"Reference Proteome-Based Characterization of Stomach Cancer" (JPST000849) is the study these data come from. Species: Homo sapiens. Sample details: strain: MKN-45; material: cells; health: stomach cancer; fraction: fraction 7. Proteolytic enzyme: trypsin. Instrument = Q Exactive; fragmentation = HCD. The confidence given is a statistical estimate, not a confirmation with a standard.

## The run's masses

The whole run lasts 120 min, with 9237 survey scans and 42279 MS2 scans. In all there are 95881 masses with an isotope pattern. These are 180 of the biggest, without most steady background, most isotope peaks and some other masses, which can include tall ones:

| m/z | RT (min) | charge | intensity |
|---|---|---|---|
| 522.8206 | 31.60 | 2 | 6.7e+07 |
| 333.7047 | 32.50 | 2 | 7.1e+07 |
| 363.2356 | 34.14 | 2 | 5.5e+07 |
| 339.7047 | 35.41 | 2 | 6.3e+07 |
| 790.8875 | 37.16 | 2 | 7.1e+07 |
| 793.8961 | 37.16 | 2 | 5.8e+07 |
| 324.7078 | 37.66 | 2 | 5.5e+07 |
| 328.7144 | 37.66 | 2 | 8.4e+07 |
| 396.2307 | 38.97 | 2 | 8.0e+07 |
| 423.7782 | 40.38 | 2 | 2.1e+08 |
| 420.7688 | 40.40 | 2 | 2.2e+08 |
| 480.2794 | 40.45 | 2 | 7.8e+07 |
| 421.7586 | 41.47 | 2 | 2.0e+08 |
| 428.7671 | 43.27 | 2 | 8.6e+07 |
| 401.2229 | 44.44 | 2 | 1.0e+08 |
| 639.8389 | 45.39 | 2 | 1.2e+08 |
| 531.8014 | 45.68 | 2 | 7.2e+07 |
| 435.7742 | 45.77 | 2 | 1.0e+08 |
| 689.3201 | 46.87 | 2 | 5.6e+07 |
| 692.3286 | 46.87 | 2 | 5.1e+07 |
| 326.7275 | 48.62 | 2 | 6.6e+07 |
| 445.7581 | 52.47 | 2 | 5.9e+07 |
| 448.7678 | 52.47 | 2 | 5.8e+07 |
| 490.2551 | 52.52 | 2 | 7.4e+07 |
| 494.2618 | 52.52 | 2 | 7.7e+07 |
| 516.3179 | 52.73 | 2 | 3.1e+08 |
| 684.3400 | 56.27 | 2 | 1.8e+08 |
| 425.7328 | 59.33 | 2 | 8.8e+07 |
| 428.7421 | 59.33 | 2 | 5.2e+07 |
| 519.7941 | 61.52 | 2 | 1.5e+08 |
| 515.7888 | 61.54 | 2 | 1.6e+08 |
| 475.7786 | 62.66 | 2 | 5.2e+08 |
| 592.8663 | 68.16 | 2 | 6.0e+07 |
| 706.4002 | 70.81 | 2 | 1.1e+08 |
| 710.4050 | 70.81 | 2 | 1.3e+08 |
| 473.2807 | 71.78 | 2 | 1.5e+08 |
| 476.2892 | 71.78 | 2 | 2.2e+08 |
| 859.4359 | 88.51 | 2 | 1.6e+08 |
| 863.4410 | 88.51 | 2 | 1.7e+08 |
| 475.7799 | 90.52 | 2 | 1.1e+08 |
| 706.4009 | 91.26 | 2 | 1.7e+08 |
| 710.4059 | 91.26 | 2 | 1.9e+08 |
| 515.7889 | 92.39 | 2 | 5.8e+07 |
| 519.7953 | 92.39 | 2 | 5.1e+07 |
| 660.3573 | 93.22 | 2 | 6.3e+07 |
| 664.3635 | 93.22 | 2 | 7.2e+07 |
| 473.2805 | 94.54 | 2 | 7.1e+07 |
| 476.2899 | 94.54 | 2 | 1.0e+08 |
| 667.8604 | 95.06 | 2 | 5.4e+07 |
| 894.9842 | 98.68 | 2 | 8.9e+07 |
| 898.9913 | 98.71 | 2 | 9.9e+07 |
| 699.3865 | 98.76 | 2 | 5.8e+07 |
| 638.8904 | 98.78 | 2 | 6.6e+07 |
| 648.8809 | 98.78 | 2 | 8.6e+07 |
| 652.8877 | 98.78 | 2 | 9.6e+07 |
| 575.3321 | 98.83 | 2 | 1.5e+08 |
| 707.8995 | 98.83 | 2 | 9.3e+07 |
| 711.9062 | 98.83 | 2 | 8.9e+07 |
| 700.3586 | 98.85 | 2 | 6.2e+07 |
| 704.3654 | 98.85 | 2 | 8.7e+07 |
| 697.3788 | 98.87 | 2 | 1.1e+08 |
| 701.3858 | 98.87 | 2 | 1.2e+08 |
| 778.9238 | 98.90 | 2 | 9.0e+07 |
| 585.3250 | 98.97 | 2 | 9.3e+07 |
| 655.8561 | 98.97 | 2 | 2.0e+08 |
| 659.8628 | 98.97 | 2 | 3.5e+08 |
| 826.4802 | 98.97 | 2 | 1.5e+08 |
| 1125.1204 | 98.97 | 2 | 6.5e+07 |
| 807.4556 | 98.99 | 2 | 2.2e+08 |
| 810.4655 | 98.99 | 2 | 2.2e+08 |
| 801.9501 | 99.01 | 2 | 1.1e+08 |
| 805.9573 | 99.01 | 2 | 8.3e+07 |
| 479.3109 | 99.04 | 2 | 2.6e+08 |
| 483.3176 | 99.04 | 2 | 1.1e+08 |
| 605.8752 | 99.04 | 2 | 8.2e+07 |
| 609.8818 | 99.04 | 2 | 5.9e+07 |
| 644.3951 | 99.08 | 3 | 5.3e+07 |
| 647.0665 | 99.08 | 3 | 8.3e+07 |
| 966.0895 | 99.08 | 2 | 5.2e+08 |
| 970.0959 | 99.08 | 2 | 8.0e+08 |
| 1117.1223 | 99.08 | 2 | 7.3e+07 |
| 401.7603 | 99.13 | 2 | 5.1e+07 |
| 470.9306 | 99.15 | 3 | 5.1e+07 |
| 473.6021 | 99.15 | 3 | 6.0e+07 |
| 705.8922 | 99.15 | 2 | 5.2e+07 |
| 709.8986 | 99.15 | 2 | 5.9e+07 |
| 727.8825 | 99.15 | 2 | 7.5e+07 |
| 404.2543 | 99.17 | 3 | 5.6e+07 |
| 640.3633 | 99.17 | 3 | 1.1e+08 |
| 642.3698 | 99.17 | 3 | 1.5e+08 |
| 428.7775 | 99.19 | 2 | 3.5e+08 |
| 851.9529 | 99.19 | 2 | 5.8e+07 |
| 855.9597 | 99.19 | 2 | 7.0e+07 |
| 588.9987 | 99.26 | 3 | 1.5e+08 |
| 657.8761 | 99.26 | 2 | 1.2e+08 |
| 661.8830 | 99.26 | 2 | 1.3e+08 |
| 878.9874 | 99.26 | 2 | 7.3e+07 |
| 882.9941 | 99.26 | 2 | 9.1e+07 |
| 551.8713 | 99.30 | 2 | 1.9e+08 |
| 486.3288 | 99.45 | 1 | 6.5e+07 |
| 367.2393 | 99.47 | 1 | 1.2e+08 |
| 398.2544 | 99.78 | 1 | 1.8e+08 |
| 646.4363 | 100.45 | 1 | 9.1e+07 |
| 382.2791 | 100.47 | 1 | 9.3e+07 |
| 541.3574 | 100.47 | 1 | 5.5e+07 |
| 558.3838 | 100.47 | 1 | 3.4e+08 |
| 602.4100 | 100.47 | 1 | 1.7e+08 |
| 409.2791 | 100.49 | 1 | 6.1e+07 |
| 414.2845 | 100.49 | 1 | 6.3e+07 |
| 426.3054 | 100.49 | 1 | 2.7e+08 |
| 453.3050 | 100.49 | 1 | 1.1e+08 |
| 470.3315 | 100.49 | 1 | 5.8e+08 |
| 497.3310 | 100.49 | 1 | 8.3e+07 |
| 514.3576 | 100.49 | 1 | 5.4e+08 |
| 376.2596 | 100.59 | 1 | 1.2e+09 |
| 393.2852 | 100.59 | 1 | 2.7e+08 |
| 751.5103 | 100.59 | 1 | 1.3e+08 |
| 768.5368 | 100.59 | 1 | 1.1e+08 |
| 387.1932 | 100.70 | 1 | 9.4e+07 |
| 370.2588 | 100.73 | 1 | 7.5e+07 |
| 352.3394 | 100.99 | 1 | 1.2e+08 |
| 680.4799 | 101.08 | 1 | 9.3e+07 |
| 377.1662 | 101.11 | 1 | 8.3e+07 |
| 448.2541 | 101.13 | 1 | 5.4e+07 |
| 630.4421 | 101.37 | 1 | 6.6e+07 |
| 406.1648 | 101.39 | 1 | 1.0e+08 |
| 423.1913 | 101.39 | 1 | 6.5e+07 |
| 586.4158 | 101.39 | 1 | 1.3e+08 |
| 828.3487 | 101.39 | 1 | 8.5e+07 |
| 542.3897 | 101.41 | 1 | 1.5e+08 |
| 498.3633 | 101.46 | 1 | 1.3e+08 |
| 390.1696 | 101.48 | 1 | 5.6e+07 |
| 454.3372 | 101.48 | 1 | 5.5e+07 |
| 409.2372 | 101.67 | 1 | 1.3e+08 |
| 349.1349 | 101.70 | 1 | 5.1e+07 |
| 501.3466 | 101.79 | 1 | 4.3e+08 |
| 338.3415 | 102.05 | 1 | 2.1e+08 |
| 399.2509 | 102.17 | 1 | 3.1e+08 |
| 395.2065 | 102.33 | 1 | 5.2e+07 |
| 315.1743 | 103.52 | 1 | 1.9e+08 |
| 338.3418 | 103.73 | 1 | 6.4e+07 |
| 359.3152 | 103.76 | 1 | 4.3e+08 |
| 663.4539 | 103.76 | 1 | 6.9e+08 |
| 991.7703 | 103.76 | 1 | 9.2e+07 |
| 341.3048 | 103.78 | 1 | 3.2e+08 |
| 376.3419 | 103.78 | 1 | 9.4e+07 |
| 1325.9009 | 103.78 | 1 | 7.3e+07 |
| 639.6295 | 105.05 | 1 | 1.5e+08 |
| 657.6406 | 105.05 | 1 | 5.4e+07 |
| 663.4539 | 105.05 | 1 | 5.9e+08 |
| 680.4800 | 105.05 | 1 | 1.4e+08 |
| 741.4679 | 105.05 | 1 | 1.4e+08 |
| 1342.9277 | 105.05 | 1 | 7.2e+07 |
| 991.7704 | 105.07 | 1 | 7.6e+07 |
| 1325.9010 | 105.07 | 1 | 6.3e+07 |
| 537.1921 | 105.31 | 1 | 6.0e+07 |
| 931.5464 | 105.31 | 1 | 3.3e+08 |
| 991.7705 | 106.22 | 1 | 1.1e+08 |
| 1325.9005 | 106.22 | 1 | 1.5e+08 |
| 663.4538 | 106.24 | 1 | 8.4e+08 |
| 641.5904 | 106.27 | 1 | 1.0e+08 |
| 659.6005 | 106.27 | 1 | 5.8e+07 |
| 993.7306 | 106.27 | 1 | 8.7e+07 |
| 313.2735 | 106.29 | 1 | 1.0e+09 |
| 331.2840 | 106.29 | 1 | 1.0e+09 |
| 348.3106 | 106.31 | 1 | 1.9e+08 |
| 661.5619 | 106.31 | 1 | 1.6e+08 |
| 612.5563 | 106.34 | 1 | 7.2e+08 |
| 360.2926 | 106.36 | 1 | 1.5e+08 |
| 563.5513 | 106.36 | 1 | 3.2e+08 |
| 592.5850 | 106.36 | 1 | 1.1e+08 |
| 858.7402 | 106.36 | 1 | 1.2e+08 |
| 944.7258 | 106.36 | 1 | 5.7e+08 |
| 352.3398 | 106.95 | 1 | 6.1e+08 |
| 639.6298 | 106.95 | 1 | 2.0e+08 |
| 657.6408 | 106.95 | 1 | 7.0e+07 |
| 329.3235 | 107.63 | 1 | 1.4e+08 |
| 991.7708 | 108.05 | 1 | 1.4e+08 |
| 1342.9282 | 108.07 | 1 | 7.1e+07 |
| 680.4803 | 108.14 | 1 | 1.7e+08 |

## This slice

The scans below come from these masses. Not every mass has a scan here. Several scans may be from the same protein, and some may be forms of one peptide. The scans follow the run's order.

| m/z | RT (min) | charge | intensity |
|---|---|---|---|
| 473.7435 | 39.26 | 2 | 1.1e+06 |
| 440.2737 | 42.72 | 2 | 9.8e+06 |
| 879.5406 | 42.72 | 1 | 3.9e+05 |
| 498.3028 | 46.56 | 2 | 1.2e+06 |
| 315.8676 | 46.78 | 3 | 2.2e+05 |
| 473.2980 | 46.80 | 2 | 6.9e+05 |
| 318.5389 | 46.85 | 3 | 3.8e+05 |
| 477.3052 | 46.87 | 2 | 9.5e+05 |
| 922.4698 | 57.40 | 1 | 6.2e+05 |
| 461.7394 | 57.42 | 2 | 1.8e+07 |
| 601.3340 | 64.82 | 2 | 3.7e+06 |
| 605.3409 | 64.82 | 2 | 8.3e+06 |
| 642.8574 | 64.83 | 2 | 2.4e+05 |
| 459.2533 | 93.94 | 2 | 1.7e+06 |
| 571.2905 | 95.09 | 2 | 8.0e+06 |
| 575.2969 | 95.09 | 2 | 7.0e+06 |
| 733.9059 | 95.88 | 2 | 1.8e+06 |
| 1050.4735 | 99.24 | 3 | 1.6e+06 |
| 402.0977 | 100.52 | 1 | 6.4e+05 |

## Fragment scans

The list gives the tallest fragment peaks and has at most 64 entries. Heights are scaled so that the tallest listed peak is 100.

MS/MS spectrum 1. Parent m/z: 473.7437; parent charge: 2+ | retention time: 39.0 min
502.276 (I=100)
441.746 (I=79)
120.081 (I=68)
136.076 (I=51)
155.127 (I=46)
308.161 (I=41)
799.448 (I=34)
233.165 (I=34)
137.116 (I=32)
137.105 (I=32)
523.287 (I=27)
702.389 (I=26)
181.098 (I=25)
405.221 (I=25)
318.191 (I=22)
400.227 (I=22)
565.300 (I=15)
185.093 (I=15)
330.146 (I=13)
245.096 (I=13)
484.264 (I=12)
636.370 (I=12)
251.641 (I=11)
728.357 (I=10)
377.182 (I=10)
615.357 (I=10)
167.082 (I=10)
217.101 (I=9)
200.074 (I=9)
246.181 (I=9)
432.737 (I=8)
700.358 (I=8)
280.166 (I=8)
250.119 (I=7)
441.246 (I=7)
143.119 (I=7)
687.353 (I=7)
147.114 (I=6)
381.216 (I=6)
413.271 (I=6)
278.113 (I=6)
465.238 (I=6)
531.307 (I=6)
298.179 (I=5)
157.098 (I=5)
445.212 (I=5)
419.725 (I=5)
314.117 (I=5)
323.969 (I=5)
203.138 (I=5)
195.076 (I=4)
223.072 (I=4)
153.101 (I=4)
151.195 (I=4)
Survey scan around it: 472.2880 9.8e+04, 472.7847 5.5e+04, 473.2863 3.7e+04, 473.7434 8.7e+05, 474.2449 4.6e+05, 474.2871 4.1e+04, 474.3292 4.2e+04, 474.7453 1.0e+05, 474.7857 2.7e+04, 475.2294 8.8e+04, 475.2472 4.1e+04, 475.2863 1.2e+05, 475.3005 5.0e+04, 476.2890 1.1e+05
Possible sequences:
1. M[Oxidation]PSLPSYK[Label:13C(6)15N(2)]	confident, 99%
From: Transketolase (TKT, P29401)
Fragment assignments: 136.076: imm. Y, 137.116: y1-H2O, 155.127: y1, 157.098: int(PS-CO), 167.082: int(PS-H2O), 181.098: b2-CH4SO, 185.093: int(PS), 217.101: a2, 245.096: b2, 251.641: y4^2+, 280.166: int(PSL-H2O), 298.179: int(PSL), 314.117: b3-H2O, 318.191: y2, 381.216: b4-CH4SO, 400.227: y7^2+, 405.221: y3, 441.746: prec-CH4SO^2+, 445.212: b4, 484.264: y4-H2O, 502.276: y4, 565.300: b6-CH4SO, 615.357: y5, 702.389: y6, 799.448: y7

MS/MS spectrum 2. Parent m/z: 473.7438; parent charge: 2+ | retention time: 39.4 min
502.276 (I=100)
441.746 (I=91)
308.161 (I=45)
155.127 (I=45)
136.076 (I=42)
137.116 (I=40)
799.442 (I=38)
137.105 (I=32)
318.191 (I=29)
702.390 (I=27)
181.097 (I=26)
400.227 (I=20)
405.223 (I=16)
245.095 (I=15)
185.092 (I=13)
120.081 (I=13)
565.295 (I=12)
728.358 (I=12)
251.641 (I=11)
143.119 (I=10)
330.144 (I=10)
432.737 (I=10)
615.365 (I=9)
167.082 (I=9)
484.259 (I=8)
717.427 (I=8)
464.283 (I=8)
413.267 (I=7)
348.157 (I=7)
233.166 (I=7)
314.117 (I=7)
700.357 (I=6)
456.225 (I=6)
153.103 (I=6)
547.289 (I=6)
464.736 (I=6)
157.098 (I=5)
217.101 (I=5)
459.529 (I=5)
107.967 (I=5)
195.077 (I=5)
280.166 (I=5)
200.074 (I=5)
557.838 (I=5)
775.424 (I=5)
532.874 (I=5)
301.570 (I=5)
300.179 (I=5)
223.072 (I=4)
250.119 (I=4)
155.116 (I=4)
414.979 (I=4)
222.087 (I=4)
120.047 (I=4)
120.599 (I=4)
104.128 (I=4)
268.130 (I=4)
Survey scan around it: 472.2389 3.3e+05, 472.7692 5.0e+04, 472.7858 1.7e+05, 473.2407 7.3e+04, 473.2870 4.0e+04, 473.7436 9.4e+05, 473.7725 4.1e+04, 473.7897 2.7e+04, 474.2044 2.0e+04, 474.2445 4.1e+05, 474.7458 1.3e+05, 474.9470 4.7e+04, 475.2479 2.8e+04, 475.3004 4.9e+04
The same precursor as scan 1 and at about the same time. Shared peaks include scan 1's y2, y3, y4, y4^2+, y5, y6, y7 and y7^2+.
Possible sequences:
1. M[Oxidation]PSLPSYK[Label:13C(6)15N(2)]	confident, 99%
From: Transketolase (TKT, P29401)
Fragment assignments: 120.047: a1, 136.076: imm. Y, 137.116: y1-H2O, 155.127: y1, 157.098: int(PS-CO), 167.082: int(PS-H2O), 181.097: b2-CH4SO, 185.092: int(PS), 217.101: a2, 245.095: b2, 251.641: y4^2+, 268.130: b3-CH4SO, 300.179: y2-H2O, 314.117: b3-H2O, 318.191: y2, 330.144: int(PSY-H2O), 348.157: int(PSY), 400.227: y7^2+, 405.223: y3, 441.746: prec-CH4SO^2+, 464.736: prec-H2O^2+, 484.259: y4-H2O, 502.276: y4, 565.295: b6-CH4SO, 615.365: y5, 702.390: y6, 728.358: b7-CH4SO, 799.442: y7

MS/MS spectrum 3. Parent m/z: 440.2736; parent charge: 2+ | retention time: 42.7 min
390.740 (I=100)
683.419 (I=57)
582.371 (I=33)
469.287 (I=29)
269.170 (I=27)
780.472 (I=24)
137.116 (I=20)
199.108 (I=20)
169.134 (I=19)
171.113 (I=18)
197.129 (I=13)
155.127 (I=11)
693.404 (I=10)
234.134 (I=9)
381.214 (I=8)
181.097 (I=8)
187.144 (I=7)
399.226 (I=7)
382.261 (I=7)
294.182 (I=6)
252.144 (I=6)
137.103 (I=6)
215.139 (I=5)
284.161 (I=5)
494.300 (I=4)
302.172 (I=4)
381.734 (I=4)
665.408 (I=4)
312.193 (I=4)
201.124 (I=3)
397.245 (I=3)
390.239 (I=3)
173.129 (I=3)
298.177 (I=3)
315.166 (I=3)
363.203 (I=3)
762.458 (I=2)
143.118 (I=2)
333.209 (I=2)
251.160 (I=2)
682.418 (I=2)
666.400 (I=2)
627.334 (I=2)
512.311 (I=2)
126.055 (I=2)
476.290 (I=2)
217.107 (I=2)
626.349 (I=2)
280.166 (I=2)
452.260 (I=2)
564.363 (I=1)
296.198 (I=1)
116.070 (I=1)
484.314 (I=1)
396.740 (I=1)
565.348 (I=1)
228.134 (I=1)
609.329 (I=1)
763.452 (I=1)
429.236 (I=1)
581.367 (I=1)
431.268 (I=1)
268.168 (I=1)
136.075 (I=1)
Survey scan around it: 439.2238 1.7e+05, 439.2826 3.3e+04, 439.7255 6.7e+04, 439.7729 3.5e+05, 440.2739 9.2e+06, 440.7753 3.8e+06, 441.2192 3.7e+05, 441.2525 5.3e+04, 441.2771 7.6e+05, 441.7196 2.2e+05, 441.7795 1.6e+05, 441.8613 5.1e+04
Possible sequences:
1. VPTISINK[Label:13C(6)15N(2)]	confident, 99%
From: Adenylyl cyclase-associated protein 1 (CAP1, Q01518) (or a close relative)
Fragment assignments: 137.116: y1-H2O, 155.127: y1, 169.134: a2, 171.113: int(PT-CO), 173.129: int(IS-CO), 181.097: int(PT-H2O), 187.144: int(TI-CO), 197.129: b2, 199.108: int(PT), 201.124: int(IS), 215.139: int(TI), 228.134: int(IN), 251.160: y2-H2O, 252.144: y2-NH3, 269.170: y2, 280.166: b3-H2O, 284.161: int(TIS-H2O), 294.182: int(PTI-H2O), 298.177: b3, 302.172: int(TIS), 312.193: int(PTI), 315.166: int(SIN), 333.209: y6-H2O^2+, 381.734: y7-H2O^2+, 390.740: y7^2+, 399.226: int(PTIS), 431.268: prec-H2O^2+, 452.260: y4-NH3, 469.287: y4, 512.311: int(PTISI), 564.363: y5-H2O, 565.348: y5-NH3, 582.371: y5, 626.349: int(PTISIN), 665.408: y6-H2O, 683.419: y6, 762.458: y7-H2O, 763.452: y7-NH3, 780.472: y7

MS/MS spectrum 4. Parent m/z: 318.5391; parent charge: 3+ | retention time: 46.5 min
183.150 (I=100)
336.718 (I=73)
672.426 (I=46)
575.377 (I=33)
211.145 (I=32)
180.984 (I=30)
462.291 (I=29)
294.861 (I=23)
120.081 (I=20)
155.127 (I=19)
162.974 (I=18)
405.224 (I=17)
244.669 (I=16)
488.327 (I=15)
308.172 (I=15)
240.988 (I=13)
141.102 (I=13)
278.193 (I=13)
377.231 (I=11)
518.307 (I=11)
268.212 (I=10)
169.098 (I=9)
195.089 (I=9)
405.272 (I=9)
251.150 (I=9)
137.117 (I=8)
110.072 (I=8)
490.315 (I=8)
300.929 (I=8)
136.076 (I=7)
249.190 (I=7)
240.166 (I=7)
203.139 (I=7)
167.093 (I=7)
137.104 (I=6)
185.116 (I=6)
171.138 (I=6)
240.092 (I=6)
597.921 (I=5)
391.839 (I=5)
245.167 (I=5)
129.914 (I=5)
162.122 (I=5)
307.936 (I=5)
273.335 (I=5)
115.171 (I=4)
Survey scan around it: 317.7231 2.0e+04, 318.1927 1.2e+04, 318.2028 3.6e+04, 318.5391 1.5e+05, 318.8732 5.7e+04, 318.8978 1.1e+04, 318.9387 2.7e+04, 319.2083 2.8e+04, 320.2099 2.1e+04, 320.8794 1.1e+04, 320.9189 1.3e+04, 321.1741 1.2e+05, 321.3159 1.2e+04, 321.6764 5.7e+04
Possible sequences:
1. APLPLGHIK[Label:13C(6)15N(2)]	confident, 99%
From: Leukotriene A-4 hydrolase (LTA4H, P09960)
Fragment assignments: 110.072: imm. H, 137.117: y1-H2O, 141.102: a2, 155.127: y1, 169.098: b2, 203.139: y3^2+, 268.212: y2, 294.861: y8^3+, 308.172: int(LGH), 336.718: y6^2+, 405.224: int(PLGH), 405.272: y3, 462.291: y4, 518.307: int(PLGHI), 575.377: y5, 672.426: y6

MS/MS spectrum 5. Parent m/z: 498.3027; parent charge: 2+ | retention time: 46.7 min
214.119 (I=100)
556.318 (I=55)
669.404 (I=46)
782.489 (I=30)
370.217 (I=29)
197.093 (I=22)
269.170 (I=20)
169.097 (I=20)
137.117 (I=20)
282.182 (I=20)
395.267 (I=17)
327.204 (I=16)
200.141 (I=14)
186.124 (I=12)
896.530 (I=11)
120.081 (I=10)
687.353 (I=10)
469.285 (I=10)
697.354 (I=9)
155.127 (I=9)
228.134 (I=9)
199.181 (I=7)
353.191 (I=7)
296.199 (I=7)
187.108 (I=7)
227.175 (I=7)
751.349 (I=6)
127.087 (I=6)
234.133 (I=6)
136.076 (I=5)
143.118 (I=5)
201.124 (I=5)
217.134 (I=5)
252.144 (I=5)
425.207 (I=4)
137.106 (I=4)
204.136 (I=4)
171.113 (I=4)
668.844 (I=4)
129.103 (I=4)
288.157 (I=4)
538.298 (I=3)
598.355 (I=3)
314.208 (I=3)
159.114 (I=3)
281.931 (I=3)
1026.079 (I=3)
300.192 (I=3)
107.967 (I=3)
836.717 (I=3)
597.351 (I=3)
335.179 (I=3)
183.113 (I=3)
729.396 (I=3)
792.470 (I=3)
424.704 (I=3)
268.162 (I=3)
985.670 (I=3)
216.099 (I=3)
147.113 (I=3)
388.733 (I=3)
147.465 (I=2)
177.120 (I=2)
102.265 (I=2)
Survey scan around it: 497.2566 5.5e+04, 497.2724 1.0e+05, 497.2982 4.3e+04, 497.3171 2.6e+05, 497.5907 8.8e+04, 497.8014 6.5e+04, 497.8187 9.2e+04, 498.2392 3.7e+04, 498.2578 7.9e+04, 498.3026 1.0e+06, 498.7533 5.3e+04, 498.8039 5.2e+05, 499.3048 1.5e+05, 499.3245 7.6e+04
Possible sequences:
1. VNIISVTNK[Label:13C(6)15N(2)]	confident, 99%
From: Eukaryotic translation initiation factor 2A (EIF2A, Q9BY44)
Fragment assignments: 137.117: y1-H2O, 155.127: y1, 159.114: int(SV-CO), 169.097: int(SV-H2O), 183.113: int(IS-H2O), 186.124: a2, 187.108: int(SV), 197.093: b2-NH3, 199.181: int(II-CO), 200.141: int(NI-CO), 201.124: int(IS), 214.119: b2, 216.099: int(TN), 227.175: int(II), 228.134: int(NI), 252.144: y2-NH3, 269.170: y2, 282.182: int(ISV-H2O), 288.157: int(SVT), 296.199: int(IIS-H2O), 300.192: int(ISV), 314.208: int(IIS), 327.204: b3, 353.191: y3-NH3, 370.217: y3, 469.285: y4, 556.318: y5, 669.404: y6, 782.489: y7, 896.530: y8

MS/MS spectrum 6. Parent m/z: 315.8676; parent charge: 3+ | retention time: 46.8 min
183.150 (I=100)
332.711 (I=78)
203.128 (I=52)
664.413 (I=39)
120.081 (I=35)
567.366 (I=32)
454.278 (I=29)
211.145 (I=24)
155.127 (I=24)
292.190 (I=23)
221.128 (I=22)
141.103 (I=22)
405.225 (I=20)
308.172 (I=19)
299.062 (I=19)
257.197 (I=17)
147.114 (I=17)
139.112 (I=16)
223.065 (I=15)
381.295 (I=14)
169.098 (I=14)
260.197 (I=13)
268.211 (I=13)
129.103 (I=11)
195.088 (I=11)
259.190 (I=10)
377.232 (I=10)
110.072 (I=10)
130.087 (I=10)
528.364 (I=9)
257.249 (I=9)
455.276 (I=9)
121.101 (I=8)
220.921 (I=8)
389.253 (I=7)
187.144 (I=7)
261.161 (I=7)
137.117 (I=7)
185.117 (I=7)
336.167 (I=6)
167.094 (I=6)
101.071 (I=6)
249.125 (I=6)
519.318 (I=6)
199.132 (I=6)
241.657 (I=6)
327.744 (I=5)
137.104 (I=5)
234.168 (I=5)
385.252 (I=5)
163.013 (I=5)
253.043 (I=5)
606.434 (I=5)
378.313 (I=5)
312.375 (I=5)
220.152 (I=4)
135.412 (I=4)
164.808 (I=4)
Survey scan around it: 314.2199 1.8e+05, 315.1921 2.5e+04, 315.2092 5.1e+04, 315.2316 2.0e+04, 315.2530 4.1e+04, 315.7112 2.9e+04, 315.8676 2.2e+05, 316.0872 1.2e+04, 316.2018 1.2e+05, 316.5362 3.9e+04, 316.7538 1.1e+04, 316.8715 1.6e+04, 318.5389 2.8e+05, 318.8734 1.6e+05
Relative to scan 4, the neutral mass is about 8.01 Da lighter. The peaks in common include scan 4's b2. Shifted by that mass, divided by the ion's charge: scan 4's y1 to 147.114, y2 to 260.197, y3^2+ to 199.132, y4 to 454.278, y5 to 567.366.
Possible sequences:
1. APLPLGHIK	confident, 99%
From: Leukotriene A-4 hydrolase (LTA4H, P09960)
Fragment assignments: 110.072: imm. H, 129.103: y1-H2O, 130.087: y1-NH3, 141.103: a2, 147.114: y1, 169.098: b2, 199.132: y3^2+, 260.197: y2, 292.190: y8^3+, 308.172: int(LGH), 332.711: y6^2+, 389.253: y7^2+, 405.225: int(PLGH), 454.278: y4, 567.366: y5, 664.413: y6

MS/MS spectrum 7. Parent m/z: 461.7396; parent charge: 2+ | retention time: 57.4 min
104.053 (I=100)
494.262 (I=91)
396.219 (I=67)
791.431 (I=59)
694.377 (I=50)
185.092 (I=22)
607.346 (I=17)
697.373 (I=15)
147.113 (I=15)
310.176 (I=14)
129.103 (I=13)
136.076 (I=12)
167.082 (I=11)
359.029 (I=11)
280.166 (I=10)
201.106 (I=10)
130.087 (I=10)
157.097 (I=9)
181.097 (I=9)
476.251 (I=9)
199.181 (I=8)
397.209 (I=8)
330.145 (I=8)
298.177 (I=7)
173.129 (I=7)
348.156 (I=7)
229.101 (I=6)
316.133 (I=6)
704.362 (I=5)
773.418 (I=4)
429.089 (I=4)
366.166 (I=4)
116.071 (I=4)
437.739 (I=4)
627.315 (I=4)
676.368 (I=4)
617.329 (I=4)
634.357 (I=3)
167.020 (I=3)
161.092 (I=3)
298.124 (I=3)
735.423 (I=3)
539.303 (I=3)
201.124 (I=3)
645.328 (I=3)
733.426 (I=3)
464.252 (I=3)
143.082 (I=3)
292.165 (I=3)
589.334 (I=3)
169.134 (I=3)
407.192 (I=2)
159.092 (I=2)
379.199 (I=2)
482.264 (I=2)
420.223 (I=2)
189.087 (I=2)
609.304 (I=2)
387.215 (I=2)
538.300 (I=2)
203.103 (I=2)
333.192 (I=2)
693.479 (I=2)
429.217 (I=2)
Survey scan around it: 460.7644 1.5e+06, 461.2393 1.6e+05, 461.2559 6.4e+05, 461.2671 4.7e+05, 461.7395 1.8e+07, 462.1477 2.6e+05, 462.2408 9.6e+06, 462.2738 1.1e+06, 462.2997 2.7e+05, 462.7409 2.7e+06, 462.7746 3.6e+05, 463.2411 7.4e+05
Possible sequences:
1. MPSLPSYK	confident, 99%
From: Transketolase (TKT, P29401)
Fragment assignments: 104.053: imm. M, 129.103: y1-H2O, 130.087: y1-NH3, 136.076: imm. Y, 147.113: y1, 157.097: int(PS-CO), 167.082: int(PS-H2O), 173.129: int(SL-CO), 185.092: int(PS), 201.106: a2, 201.124: int(SL), 229.101: b2, 280.166: int(PSL-H2O), 292.165: y2-H2O, 298.124: b3-H2O, 298.177: int(PSL), 310.176: y2, 316.133: b3, 330.145: int(PSY-H2O), 348.156: int(PSY), 379.199: y3-H2O, 387.215: y7-H2O^2+, 396.219: y7^2+, 397.209: y3, 429.217: b4, 476.251: y4-H2O, 482.264: int(PSLPS), 494.262: y4, 589.334: y5-H2O, 607.346: y5, 645.328: int(PSLPSY), 676.368: y6-H2O, 694.377: y6, 773.418: y7-H2O, 791.431: y7

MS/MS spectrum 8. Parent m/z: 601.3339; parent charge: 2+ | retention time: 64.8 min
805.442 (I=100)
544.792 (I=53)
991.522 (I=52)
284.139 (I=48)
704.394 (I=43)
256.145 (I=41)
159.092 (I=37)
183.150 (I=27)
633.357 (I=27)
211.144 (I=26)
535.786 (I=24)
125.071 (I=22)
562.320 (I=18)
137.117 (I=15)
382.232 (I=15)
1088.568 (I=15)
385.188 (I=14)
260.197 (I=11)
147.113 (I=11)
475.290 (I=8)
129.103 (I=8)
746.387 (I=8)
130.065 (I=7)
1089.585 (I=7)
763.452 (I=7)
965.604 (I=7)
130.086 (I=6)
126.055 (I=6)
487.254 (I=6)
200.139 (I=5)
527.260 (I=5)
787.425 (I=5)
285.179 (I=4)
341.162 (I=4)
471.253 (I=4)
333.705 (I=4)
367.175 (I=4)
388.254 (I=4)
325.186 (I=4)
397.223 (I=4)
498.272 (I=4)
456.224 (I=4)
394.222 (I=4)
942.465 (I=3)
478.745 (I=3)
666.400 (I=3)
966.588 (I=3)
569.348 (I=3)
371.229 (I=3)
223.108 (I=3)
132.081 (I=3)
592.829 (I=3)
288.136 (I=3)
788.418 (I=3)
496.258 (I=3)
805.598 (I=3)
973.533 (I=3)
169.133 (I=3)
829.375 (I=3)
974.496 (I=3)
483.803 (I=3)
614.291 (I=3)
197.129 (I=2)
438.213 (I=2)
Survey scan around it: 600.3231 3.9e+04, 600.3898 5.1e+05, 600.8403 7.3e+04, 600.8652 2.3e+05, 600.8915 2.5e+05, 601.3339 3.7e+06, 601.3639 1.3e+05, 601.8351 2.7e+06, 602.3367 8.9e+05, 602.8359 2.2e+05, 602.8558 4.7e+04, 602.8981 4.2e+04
Possible sequences:
1. IPWTAASSQLK	confident, 99%
From: SRA stem-loop-interacting RNA-binding protein, mitochondrial (SLIRP, Q9GZT3)
Fragment assignments: 129.103: y1-H2O, 130.086: y1-NH3, 147.113: y1, 159.092: imm. W, 183.150: a2, 211.144: b2, 256.145: int(PW-CO), 260.197: y2, 284.139: int(PW), 288.136: int(WT), 367.175: int(PWT-H2O), 371.229: y3-NH3, 385.188: int(PWT), 388.254: y3, 394.222: y8-H2O^2+, 397.223: b3, 456.224: int(PWTA), 475.290: y4, 487.254: y9-H2O^2+, 498.272: b4, 527.260: int(PWTAA), 535.786: y10-H2O^2+, 544.792: y10^2+, 562.320: y5, 614.291: int(PWTAAS), 633.357: y6, 704.394: y7, 787.425: y8-H2O, 788.418: y8-NH3, 805.442: y8, 942.465: b9, 974.496: y9-NH3, 991.522: y9, 1088.568: y10

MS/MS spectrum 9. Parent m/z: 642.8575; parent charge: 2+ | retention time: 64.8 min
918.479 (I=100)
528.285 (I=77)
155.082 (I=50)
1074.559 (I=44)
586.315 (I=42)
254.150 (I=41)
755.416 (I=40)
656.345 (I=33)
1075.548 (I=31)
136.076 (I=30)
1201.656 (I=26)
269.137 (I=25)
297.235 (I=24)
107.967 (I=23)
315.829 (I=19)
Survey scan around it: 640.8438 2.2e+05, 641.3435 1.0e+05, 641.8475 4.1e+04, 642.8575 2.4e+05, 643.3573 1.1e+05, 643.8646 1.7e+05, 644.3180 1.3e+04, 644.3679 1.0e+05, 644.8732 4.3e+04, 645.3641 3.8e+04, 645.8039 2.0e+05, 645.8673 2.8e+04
Possible sequences:
1. LPGVYVQPSYR[Label:13C(6)]	confident, 99%
From: AKT-interacting protein (AKTIP, Q9H8T0)
Fragment assignments: 136.076: imm. Y, 155.082: int(PG), 254.150: int(PGV), 528.285: y4, 586.315: y10^2+, 656.345: y5, 755.416: y6, 918.479: y7, 1074.559: y9

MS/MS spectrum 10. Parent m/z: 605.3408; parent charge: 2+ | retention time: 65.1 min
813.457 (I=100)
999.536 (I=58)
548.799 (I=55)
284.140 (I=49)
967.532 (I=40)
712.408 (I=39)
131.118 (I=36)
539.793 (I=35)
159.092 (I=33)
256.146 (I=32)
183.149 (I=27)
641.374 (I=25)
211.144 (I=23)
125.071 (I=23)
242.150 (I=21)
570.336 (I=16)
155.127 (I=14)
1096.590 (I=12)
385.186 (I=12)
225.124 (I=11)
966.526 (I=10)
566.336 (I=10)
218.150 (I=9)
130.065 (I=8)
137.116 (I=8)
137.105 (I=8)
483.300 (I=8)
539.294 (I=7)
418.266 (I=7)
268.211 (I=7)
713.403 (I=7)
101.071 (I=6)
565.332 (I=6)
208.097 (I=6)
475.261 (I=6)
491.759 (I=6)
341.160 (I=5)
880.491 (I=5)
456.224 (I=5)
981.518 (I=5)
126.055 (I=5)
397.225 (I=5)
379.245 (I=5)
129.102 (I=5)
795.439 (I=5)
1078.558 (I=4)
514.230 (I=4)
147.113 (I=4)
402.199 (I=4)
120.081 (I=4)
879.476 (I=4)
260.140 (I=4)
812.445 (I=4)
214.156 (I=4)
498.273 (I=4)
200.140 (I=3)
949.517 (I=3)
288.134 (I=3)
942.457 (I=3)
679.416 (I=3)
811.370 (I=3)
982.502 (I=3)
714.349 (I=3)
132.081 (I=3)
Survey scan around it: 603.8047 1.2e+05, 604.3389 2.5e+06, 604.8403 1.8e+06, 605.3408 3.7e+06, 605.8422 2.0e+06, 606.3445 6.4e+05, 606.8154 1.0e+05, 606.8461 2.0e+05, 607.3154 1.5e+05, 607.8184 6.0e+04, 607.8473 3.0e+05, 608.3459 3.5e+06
Relative to scan 8, the neutral mass is about 8.01 Da heavier. Recurring here: scan 8's b2, b3 and b4. Moved by the same mass: that scan's y1 to 155.127, y2 to 268.211, y4 to 483.300, y5 to 570.336, y6 to 641.374.
Possible sequences:
1. IPWTAASSQLK[Label:13C(6)15N(2)]	confident, 99%
From: SRA stem-loop-interacting RNA-binding protein, mitochondrial (SLIRP, Q9GZT3)
Fragment assignments: 101.071: imm. Q, 137.116: y1-H2O, 155.127: y1, 159.092: imm. W, 183.149: a2, 211.144: b2, 214.156: int(QL-CO), 242.150: int(QL), 256.146: int(PW-CO), 260.140: int(WT-CO), 268.211: y2, 284.140: int(PW), 288.134: int(WT), 379.245: y3-NH3, 385.186: int(PWT), 397.225: b3, 456.224: int(PWTA), 483.300: y4, 491.759: y9-NH3^2+, 498.273: b4, 539.793: y10-H2O^2+, 548.799: y10^2+, 570.336: y5, 641.374: y6, 712.408: y7, 795.439: y8-H2O, 813.457: y8, 981.518: y9-H2O, 982.502: y9-NH3, 999.536: y9, 1096.590: y10

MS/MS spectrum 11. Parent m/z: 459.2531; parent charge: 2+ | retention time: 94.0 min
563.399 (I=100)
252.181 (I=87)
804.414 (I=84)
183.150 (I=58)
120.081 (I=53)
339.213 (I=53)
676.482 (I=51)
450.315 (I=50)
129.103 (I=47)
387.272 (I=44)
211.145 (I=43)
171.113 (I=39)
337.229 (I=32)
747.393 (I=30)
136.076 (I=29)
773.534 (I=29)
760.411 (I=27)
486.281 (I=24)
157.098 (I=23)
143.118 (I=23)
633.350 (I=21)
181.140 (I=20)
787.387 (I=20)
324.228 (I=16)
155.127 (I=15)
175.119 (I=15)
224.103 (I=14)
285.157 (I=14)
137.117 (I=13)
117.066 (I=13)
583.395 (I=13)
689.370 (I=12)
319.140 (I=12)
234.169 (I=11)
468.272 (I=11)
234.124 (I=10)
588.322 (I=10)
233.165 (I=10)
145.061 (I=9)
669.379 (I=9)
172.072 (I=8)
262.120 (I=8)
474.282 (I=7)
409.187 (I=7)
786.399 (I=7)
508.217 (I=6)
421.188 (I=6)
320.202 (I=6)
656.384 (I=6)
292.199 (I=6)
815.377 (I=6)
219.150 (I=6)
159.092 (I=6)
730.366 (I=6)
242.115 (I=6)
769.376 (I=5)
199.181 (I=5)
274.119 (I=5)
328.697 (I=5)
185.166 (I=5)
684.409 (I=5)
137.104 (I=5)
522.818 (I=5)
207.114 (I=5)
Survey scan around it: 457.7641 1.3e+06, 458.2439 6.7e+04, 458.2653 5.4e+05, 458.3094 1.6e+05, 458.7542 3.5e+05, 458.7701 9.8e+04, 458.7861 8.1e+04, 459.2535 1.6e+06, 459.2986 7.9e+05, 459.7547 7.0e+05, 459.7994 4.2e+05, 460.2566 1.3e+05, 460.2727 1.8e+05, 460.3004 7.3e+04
Possible sequences:
1. LGNFFSPK[Label:13C(6)15N(2)]	confident, 99%
From: Ras GTPase-activating-like protein IQGAP1 (IQGAP1, P46940)
Fragment assignments: 120.081: imm. F, 137.117: y1-H2O, 143.118: a2, 155.127: y1, 171.113: b2, 234.169: y2-H2O, 252.181: y2, 285.157: b3, 319.140: int(GNF), 339.213: y3, 409.187: int(NFF), 468.272: y4-H2O, 486.281: y4, 633.350: y5, 730.366: y6-NH3, 747.393: y6, 786.399: y7-H2O, 787.387: y7-NH3, 804.414: y7

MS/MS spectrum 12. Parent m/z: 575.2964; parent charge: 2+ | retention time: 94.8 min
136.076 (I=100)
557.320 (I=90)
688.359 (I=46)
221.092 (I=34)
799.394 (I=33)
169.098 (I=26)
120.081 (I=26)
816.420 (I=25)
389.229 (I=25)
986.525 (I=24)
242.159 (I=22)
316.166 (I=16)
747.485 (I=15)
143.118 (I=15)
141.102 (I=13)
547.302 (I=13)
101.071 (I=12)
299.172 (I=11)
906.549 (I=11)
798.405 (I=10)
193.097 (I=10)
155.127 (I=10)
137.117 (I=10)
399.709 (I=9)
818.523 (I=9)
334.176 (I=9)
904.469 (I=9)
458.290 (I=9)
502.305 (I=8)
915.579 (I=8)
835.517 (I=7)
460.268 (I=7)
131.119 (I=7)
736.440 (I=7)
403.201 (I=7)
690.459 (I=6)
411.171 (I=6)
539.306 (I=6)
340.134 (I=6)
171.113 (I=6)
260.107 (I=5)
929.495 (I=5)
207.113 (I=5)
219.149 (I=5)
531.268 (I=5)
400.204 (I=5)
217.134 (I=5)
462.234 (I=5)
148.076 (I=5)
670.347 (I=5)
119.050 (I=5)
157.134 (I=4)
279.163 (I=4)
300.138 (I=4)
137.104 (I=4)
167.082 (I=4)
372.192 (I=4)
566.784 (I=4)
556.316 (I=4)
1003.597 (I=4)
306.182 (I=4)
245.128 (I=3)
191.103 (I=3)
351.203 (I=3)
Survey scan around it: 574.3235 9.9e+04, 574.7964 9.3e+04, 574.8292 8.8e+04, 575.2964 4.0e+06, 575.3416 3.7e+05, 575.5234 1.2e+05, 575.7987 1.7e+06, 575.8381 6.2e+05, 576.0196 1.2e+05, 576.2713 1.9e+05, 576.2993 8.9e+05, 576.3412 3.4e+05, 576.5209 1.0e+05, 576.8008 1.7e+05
Possible sequences:
1. YGIQMPAFSK[Label:13C(6)15N(2)]	confident, 99%
From: Ras GTPase-activating-like protein IQGAP1 (IQGAP1, P46940)
Fragment assignments: 101.071: imm. Q, 120.081: imm. F, 136.076: imm. Y, 137.117: y1-H2O, 141.102: int(PA-CO), 143.118: int(GI-CO), 155.127: y1, 169.098: int(PA), 171.113: int(GI), 193.097: a2, 221.092: b2, 242.159: y2, 260.107: int(QM), 279.163: y5^2+, 299.172: int(GIQ), 300.138: int(MPA), 306.182: a3, 316.166: b3-H2O, 334.176: b3, 389.229: y3, 399.709: y7-H2O^2+, 400.204: y7-NH3^2+, 403.201: int(PAFS), 460.268: y4, 462.234: b4, 539.306: y5-H2O, 557.320: y5, 566.784: prec-NH3^2+, 670.347: y6-H2O, 688.359: y6, 798.405: y7-H2O, 799.394: y7-NH3, 816.420: y7, 929.495: y8, 986.525: y9

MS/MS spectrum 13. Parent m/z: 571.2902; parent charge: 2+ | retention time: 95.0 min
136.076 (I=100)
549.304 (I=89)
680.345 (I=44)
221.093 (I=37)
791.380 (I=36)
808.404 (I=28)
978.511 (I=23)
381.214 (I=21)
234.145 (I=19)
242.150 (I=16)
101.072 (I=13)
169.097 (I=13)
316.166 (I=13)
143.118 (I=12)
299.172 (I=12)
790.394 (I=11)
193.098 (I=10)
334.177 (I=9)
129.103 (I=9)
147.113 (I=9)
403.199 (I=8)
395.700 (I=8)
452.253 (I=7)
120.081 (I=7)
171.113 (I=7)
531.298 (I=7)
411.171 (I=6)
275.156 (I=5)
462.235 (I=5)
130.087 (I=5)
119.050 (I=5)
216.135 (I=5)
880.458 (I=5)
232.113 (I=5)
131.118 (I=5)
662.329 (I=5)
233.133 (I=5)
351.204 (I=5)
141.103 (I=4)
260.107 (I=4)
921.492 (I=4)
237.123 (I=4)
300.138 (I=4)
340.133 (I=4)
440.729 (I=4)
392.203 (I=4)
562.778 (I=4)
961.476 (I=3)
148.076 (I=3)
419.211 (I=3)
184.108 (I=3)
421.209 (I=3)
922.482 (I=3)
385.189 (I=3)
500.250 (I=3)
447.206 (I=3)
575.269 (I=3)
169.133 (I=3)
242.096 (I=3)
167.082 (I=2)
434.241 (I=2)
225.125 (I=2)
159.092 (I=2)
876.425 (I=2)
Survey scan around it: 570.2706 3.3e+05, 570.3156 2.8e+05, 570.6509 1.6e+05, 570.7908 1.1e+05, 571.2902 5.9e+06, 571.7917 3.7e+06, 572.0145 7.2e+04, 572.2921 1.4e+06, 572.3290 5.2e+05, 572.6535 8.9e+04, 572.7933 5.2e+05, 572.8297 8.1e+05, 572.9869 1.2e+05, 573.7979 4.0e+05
Against scan 12, this peptide measures about 8.01 Da lighter. The peaks in common include scan 12's b2, b3 and b4. Moved by the same mass: that scan's y1 to 147.113, y2 to 234.145, y3 to 381.214, y4 to 452.253, y5 to 549.304.
Possible sequences:
1. YGIQMPAFSK	confident, 99%
From: Ras GTPase-activating-like protein IQGAP1 (IQGAP1, P46940)
Fragment assignments: 101.072: imm. Q, 120.081: imm. F, 129.103: y1-H2O, 130.087: y1-NH3, 136.076: imm. Y, 141.103: int(PA-CO), 143.118: int(GI-CO), 147.113: y1, 169.097: int(PA), 171.113: int(GI), 193.098: a2, 216.135: y2-H2O, 221.093: b2, 232.113: int(QM-CO), 234.145: y2, 242.150: int(IQ), 260.107: int(QM), 275.156: y5^2+, 299.172: int(GIQ), 300.138: int(MPA), 316.166: b3-H2O, 334.177: b3, 381.214: y3, 395.700: y7-H2O^2+, 403.199: int(PAFS), 434.241: y4-H2O, 447.206: int(MPAF), 452.253: y4, 462.235: b4, 531.298: y5-H2O, 549.304: y5, 562.778: prec-NH3^2+, 575.269: b5-H2O, 662.329: y6-H2O, 680.345: y6, 790.394: y7-H2O, 791.380: y7-NH3, 808.404: y7, 921.492: y8, 961.476: y9-NH3, 978.511: y9

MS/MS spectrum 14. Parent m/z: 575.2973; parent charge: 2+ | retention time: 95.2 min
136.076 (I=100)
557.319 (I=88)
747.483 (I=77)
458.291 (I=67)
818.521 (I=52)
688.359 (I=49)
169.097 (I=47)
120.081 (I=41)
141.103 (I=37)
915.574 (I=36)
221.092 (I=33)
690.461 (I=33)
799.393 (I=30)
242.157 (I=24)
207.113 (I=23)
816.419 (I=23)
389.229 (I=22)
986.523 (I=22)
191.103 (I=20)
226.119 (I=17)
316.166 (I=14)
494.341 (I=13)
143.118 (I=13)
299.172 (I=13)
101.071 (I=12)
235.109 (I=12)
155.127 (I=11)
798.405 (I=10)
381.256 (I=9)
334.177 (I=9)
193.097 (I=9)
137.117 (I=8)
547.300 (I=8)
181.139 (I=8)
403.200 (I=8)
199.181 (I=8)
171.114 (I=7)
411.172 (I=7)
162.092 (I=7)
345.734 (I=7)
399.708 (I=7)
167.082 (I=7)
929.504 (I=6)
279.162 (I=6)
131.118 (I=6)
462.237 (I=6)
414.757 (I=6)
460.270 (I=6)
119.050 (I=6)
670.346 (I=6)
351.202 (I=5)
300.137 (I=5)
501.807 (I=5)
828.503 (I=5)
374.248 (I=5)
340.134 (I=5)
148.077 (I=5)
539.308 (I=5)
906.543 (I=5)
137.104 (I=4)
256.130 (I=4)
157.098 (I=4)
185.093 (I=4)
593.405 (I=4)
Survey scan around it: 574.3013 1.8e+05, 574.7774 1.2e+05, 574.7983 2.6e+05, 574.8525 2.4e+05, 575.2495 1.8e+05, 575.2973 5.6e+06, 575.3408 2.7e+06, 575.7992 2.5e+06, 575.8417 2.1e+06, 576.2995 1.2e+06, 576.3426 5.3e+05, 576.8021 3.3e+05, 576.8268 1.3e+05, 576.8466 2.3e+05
The same precursor as scan 12 and at about the same time. Recurring here: scan 12's y3, y4, y5, y5^2+, y6, y7, y8 and y9.
Possible sequences:
1. YGIQMPAFSK[Label:13C(6)15N(2)]	confident, 99%
From: Ras GTPase-activating-like protein IQGAP1 (IQGAP1, P46940)
Fragment assignments: 101.071: imm. Q, 120.081: imm. F, 136.076: imm. Y, 137.117: y1-H2O, 141.103: int(PA-CO), 143.118: int(GI-CO), 155.127: y1, 169.097: int(PA), 171.114: int(GI), 193.097: a2, 207.113: int(FS-CO), 221.092: b2, 235.109: int(FS), 242.157: y2, 279.162: y5^2+, 299.172: int(GIQ), 300.137: int(MPA), 316.166: b3-H2O, 334.177: b3, 389.229: y3, 399.708: y7-H2O^2+, 403.200: int(PAFS), 460.270: y4, 462.237: b4, 539.308: y5-H2O, 557.319: y5, 670.346: y6-H2O, 688.359: y6, 798.405: y7-H2O, 799.393: y7-NH3, 816.419: y7, 929.504: y8, 986.523: y9

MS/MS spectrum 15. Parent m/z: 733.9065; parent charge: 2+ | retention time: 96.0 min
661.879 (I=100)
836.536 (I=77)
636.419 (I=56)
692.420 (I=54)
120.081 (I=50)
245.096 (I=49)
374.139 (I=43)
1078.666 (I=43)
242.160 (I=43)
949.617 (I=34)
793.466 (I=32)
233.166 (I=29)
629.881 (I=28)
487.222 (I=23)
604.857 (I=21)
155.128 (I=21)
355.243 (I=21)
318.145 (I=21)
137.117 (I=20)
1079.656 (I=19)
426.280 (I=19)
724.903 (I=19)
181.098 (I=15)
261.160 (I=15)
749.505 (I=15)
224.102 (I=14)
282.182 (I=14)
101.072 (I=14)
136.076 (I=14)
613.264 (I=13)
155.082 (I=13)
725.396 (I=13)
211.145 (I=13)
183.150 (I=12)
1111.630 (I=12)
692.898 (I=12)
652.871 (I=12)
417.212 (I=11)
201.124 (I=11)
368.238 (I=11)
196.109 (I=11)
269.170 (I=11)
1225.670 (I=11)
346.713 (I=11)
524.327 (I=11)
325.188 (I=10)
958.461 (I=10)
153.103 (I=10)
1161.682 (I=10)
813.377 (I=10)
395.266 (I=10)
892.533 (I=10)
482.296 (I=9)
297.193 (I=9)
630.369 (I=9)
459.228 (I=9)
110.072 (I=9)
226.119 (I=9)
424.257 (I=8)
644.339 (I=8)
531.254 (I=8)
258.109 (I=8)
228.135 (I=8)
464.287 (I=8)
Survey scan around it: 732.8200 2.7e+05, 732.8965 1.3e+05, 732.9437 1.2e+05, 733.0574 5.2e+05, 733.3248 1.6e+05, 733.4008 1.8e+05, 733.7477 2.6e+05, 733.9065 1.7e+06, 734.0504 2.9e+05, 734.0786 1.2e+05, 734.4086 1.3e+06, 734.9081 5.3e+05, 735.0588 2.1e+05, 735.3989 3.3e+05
Possible sequences:
1. GSPM[Oxidation]EISLPIALSK[Label:13C(6)15N(2)]	confident, 99%
From: Leukotriene A-4 hydrolase (LTA4H, P09960)
Fragment assignments: 137.117: y1-H2O, 155.128: y1, 183.150: int(LP-CO), 201.124: int(IS), 211.145: int(LP), 224.102: b3-H2O, 242.160: y2, 245.096: int(PM[Oxidation]), 282.182: int(PIA), 355.243: y3, 374.139: int(PM[Oxidation]E), 395.266: int(LPIA), 426.280: y4, 482.296: int(PIALS), 487.222: int(PM[Oxidation]EI), 613.264: b6-H2O, 629.881: y12-CH4SO^2+, 636.419: y6, 652.871: y12-H2O^2+, 661.879: y12^2+, 724.903: prec-H2O^2+, 725.396: prec-NH3^2+, 749.505: y7, 813.377: b8-H2O, 836.536: y8, 949.617: y9, 1078.666: y10

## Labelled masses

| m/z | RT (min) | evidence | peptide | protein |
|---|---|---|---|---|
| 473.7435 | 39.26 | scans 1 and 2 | M[Oxidation]PSLPSYK[Label:13C(6)15N(2)] | TKT |
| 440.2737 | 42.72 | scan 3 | VPTISINK[Label:13C(6)15N(2)] | CAP1 (or a close relative) |
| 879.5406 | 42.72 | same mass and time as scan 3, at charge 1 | VPTISINK[Label:13C(6)15N(2)] | CAP1 (or a close relative) |
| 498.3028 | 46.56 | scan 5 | VNIISVTNK[Label:13C(6)15N(2)] | EIF2A |
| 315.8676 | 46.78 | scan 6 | APLPLGHIK | LTA4H |
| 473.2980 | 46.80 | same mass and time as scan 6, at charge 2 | APLPLGHIK | LTA4H |
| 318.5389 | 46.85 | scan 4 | APLPLGHIK[Label:13C(6)15N(2)] | LTA4H |
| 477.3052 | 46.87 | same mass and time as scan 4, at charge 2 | APLPLGHIK[Label:13C(6)15N(2)] | LTA4H |
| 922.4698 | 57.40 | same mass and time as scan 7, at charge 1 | MPSLPSYK | TKT |
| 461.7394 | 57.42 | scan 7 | MPSLPSYK | TKT |
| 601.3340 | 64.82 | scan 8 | IPWTAASSQLK | SLIRP |
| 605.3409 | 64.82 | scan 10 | IPWTAASSQLK[Label:13C(6)15N(2)] | SLIRP |
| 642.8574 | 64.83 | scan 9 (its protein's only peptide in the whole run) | LPGVYVQPSYR[Label:13C(6)] | AKTIP (rests on one peptide) |
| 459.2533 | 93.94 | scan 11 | LGNFFSPK[Label:13C(6)15N(2)] | IQGAP1 |
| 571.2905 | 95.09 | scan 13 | YGIQMPAFSK | IQGAP1 |
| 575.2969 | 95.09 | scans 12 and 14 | YGIQMPAFSK[Label:13C(6)15N(2)] | IQGAP1 |
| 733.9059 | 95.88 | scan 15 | GSPM[Oxidation]EISLPIALSK[Label:13C(6)15N(2)] | LTA4H |
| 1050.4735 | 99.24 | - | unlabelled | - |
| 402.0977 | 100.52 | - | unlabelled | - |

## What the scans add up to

- Scans 4, 6 and 15: 2 peptides of Leukotriene A-4 hydrolase (LTA4H, P09960). These scans cover residues 84-97 and 511-519 of its 611 residues.
- Scans 11, 12, 13 and 14: 2 peptides of Ras GTPase-activating-like protein IQGAP1 (IQGAP1, P46940). These scans cover residues 81-88 and 192-201 of its 1657 residues.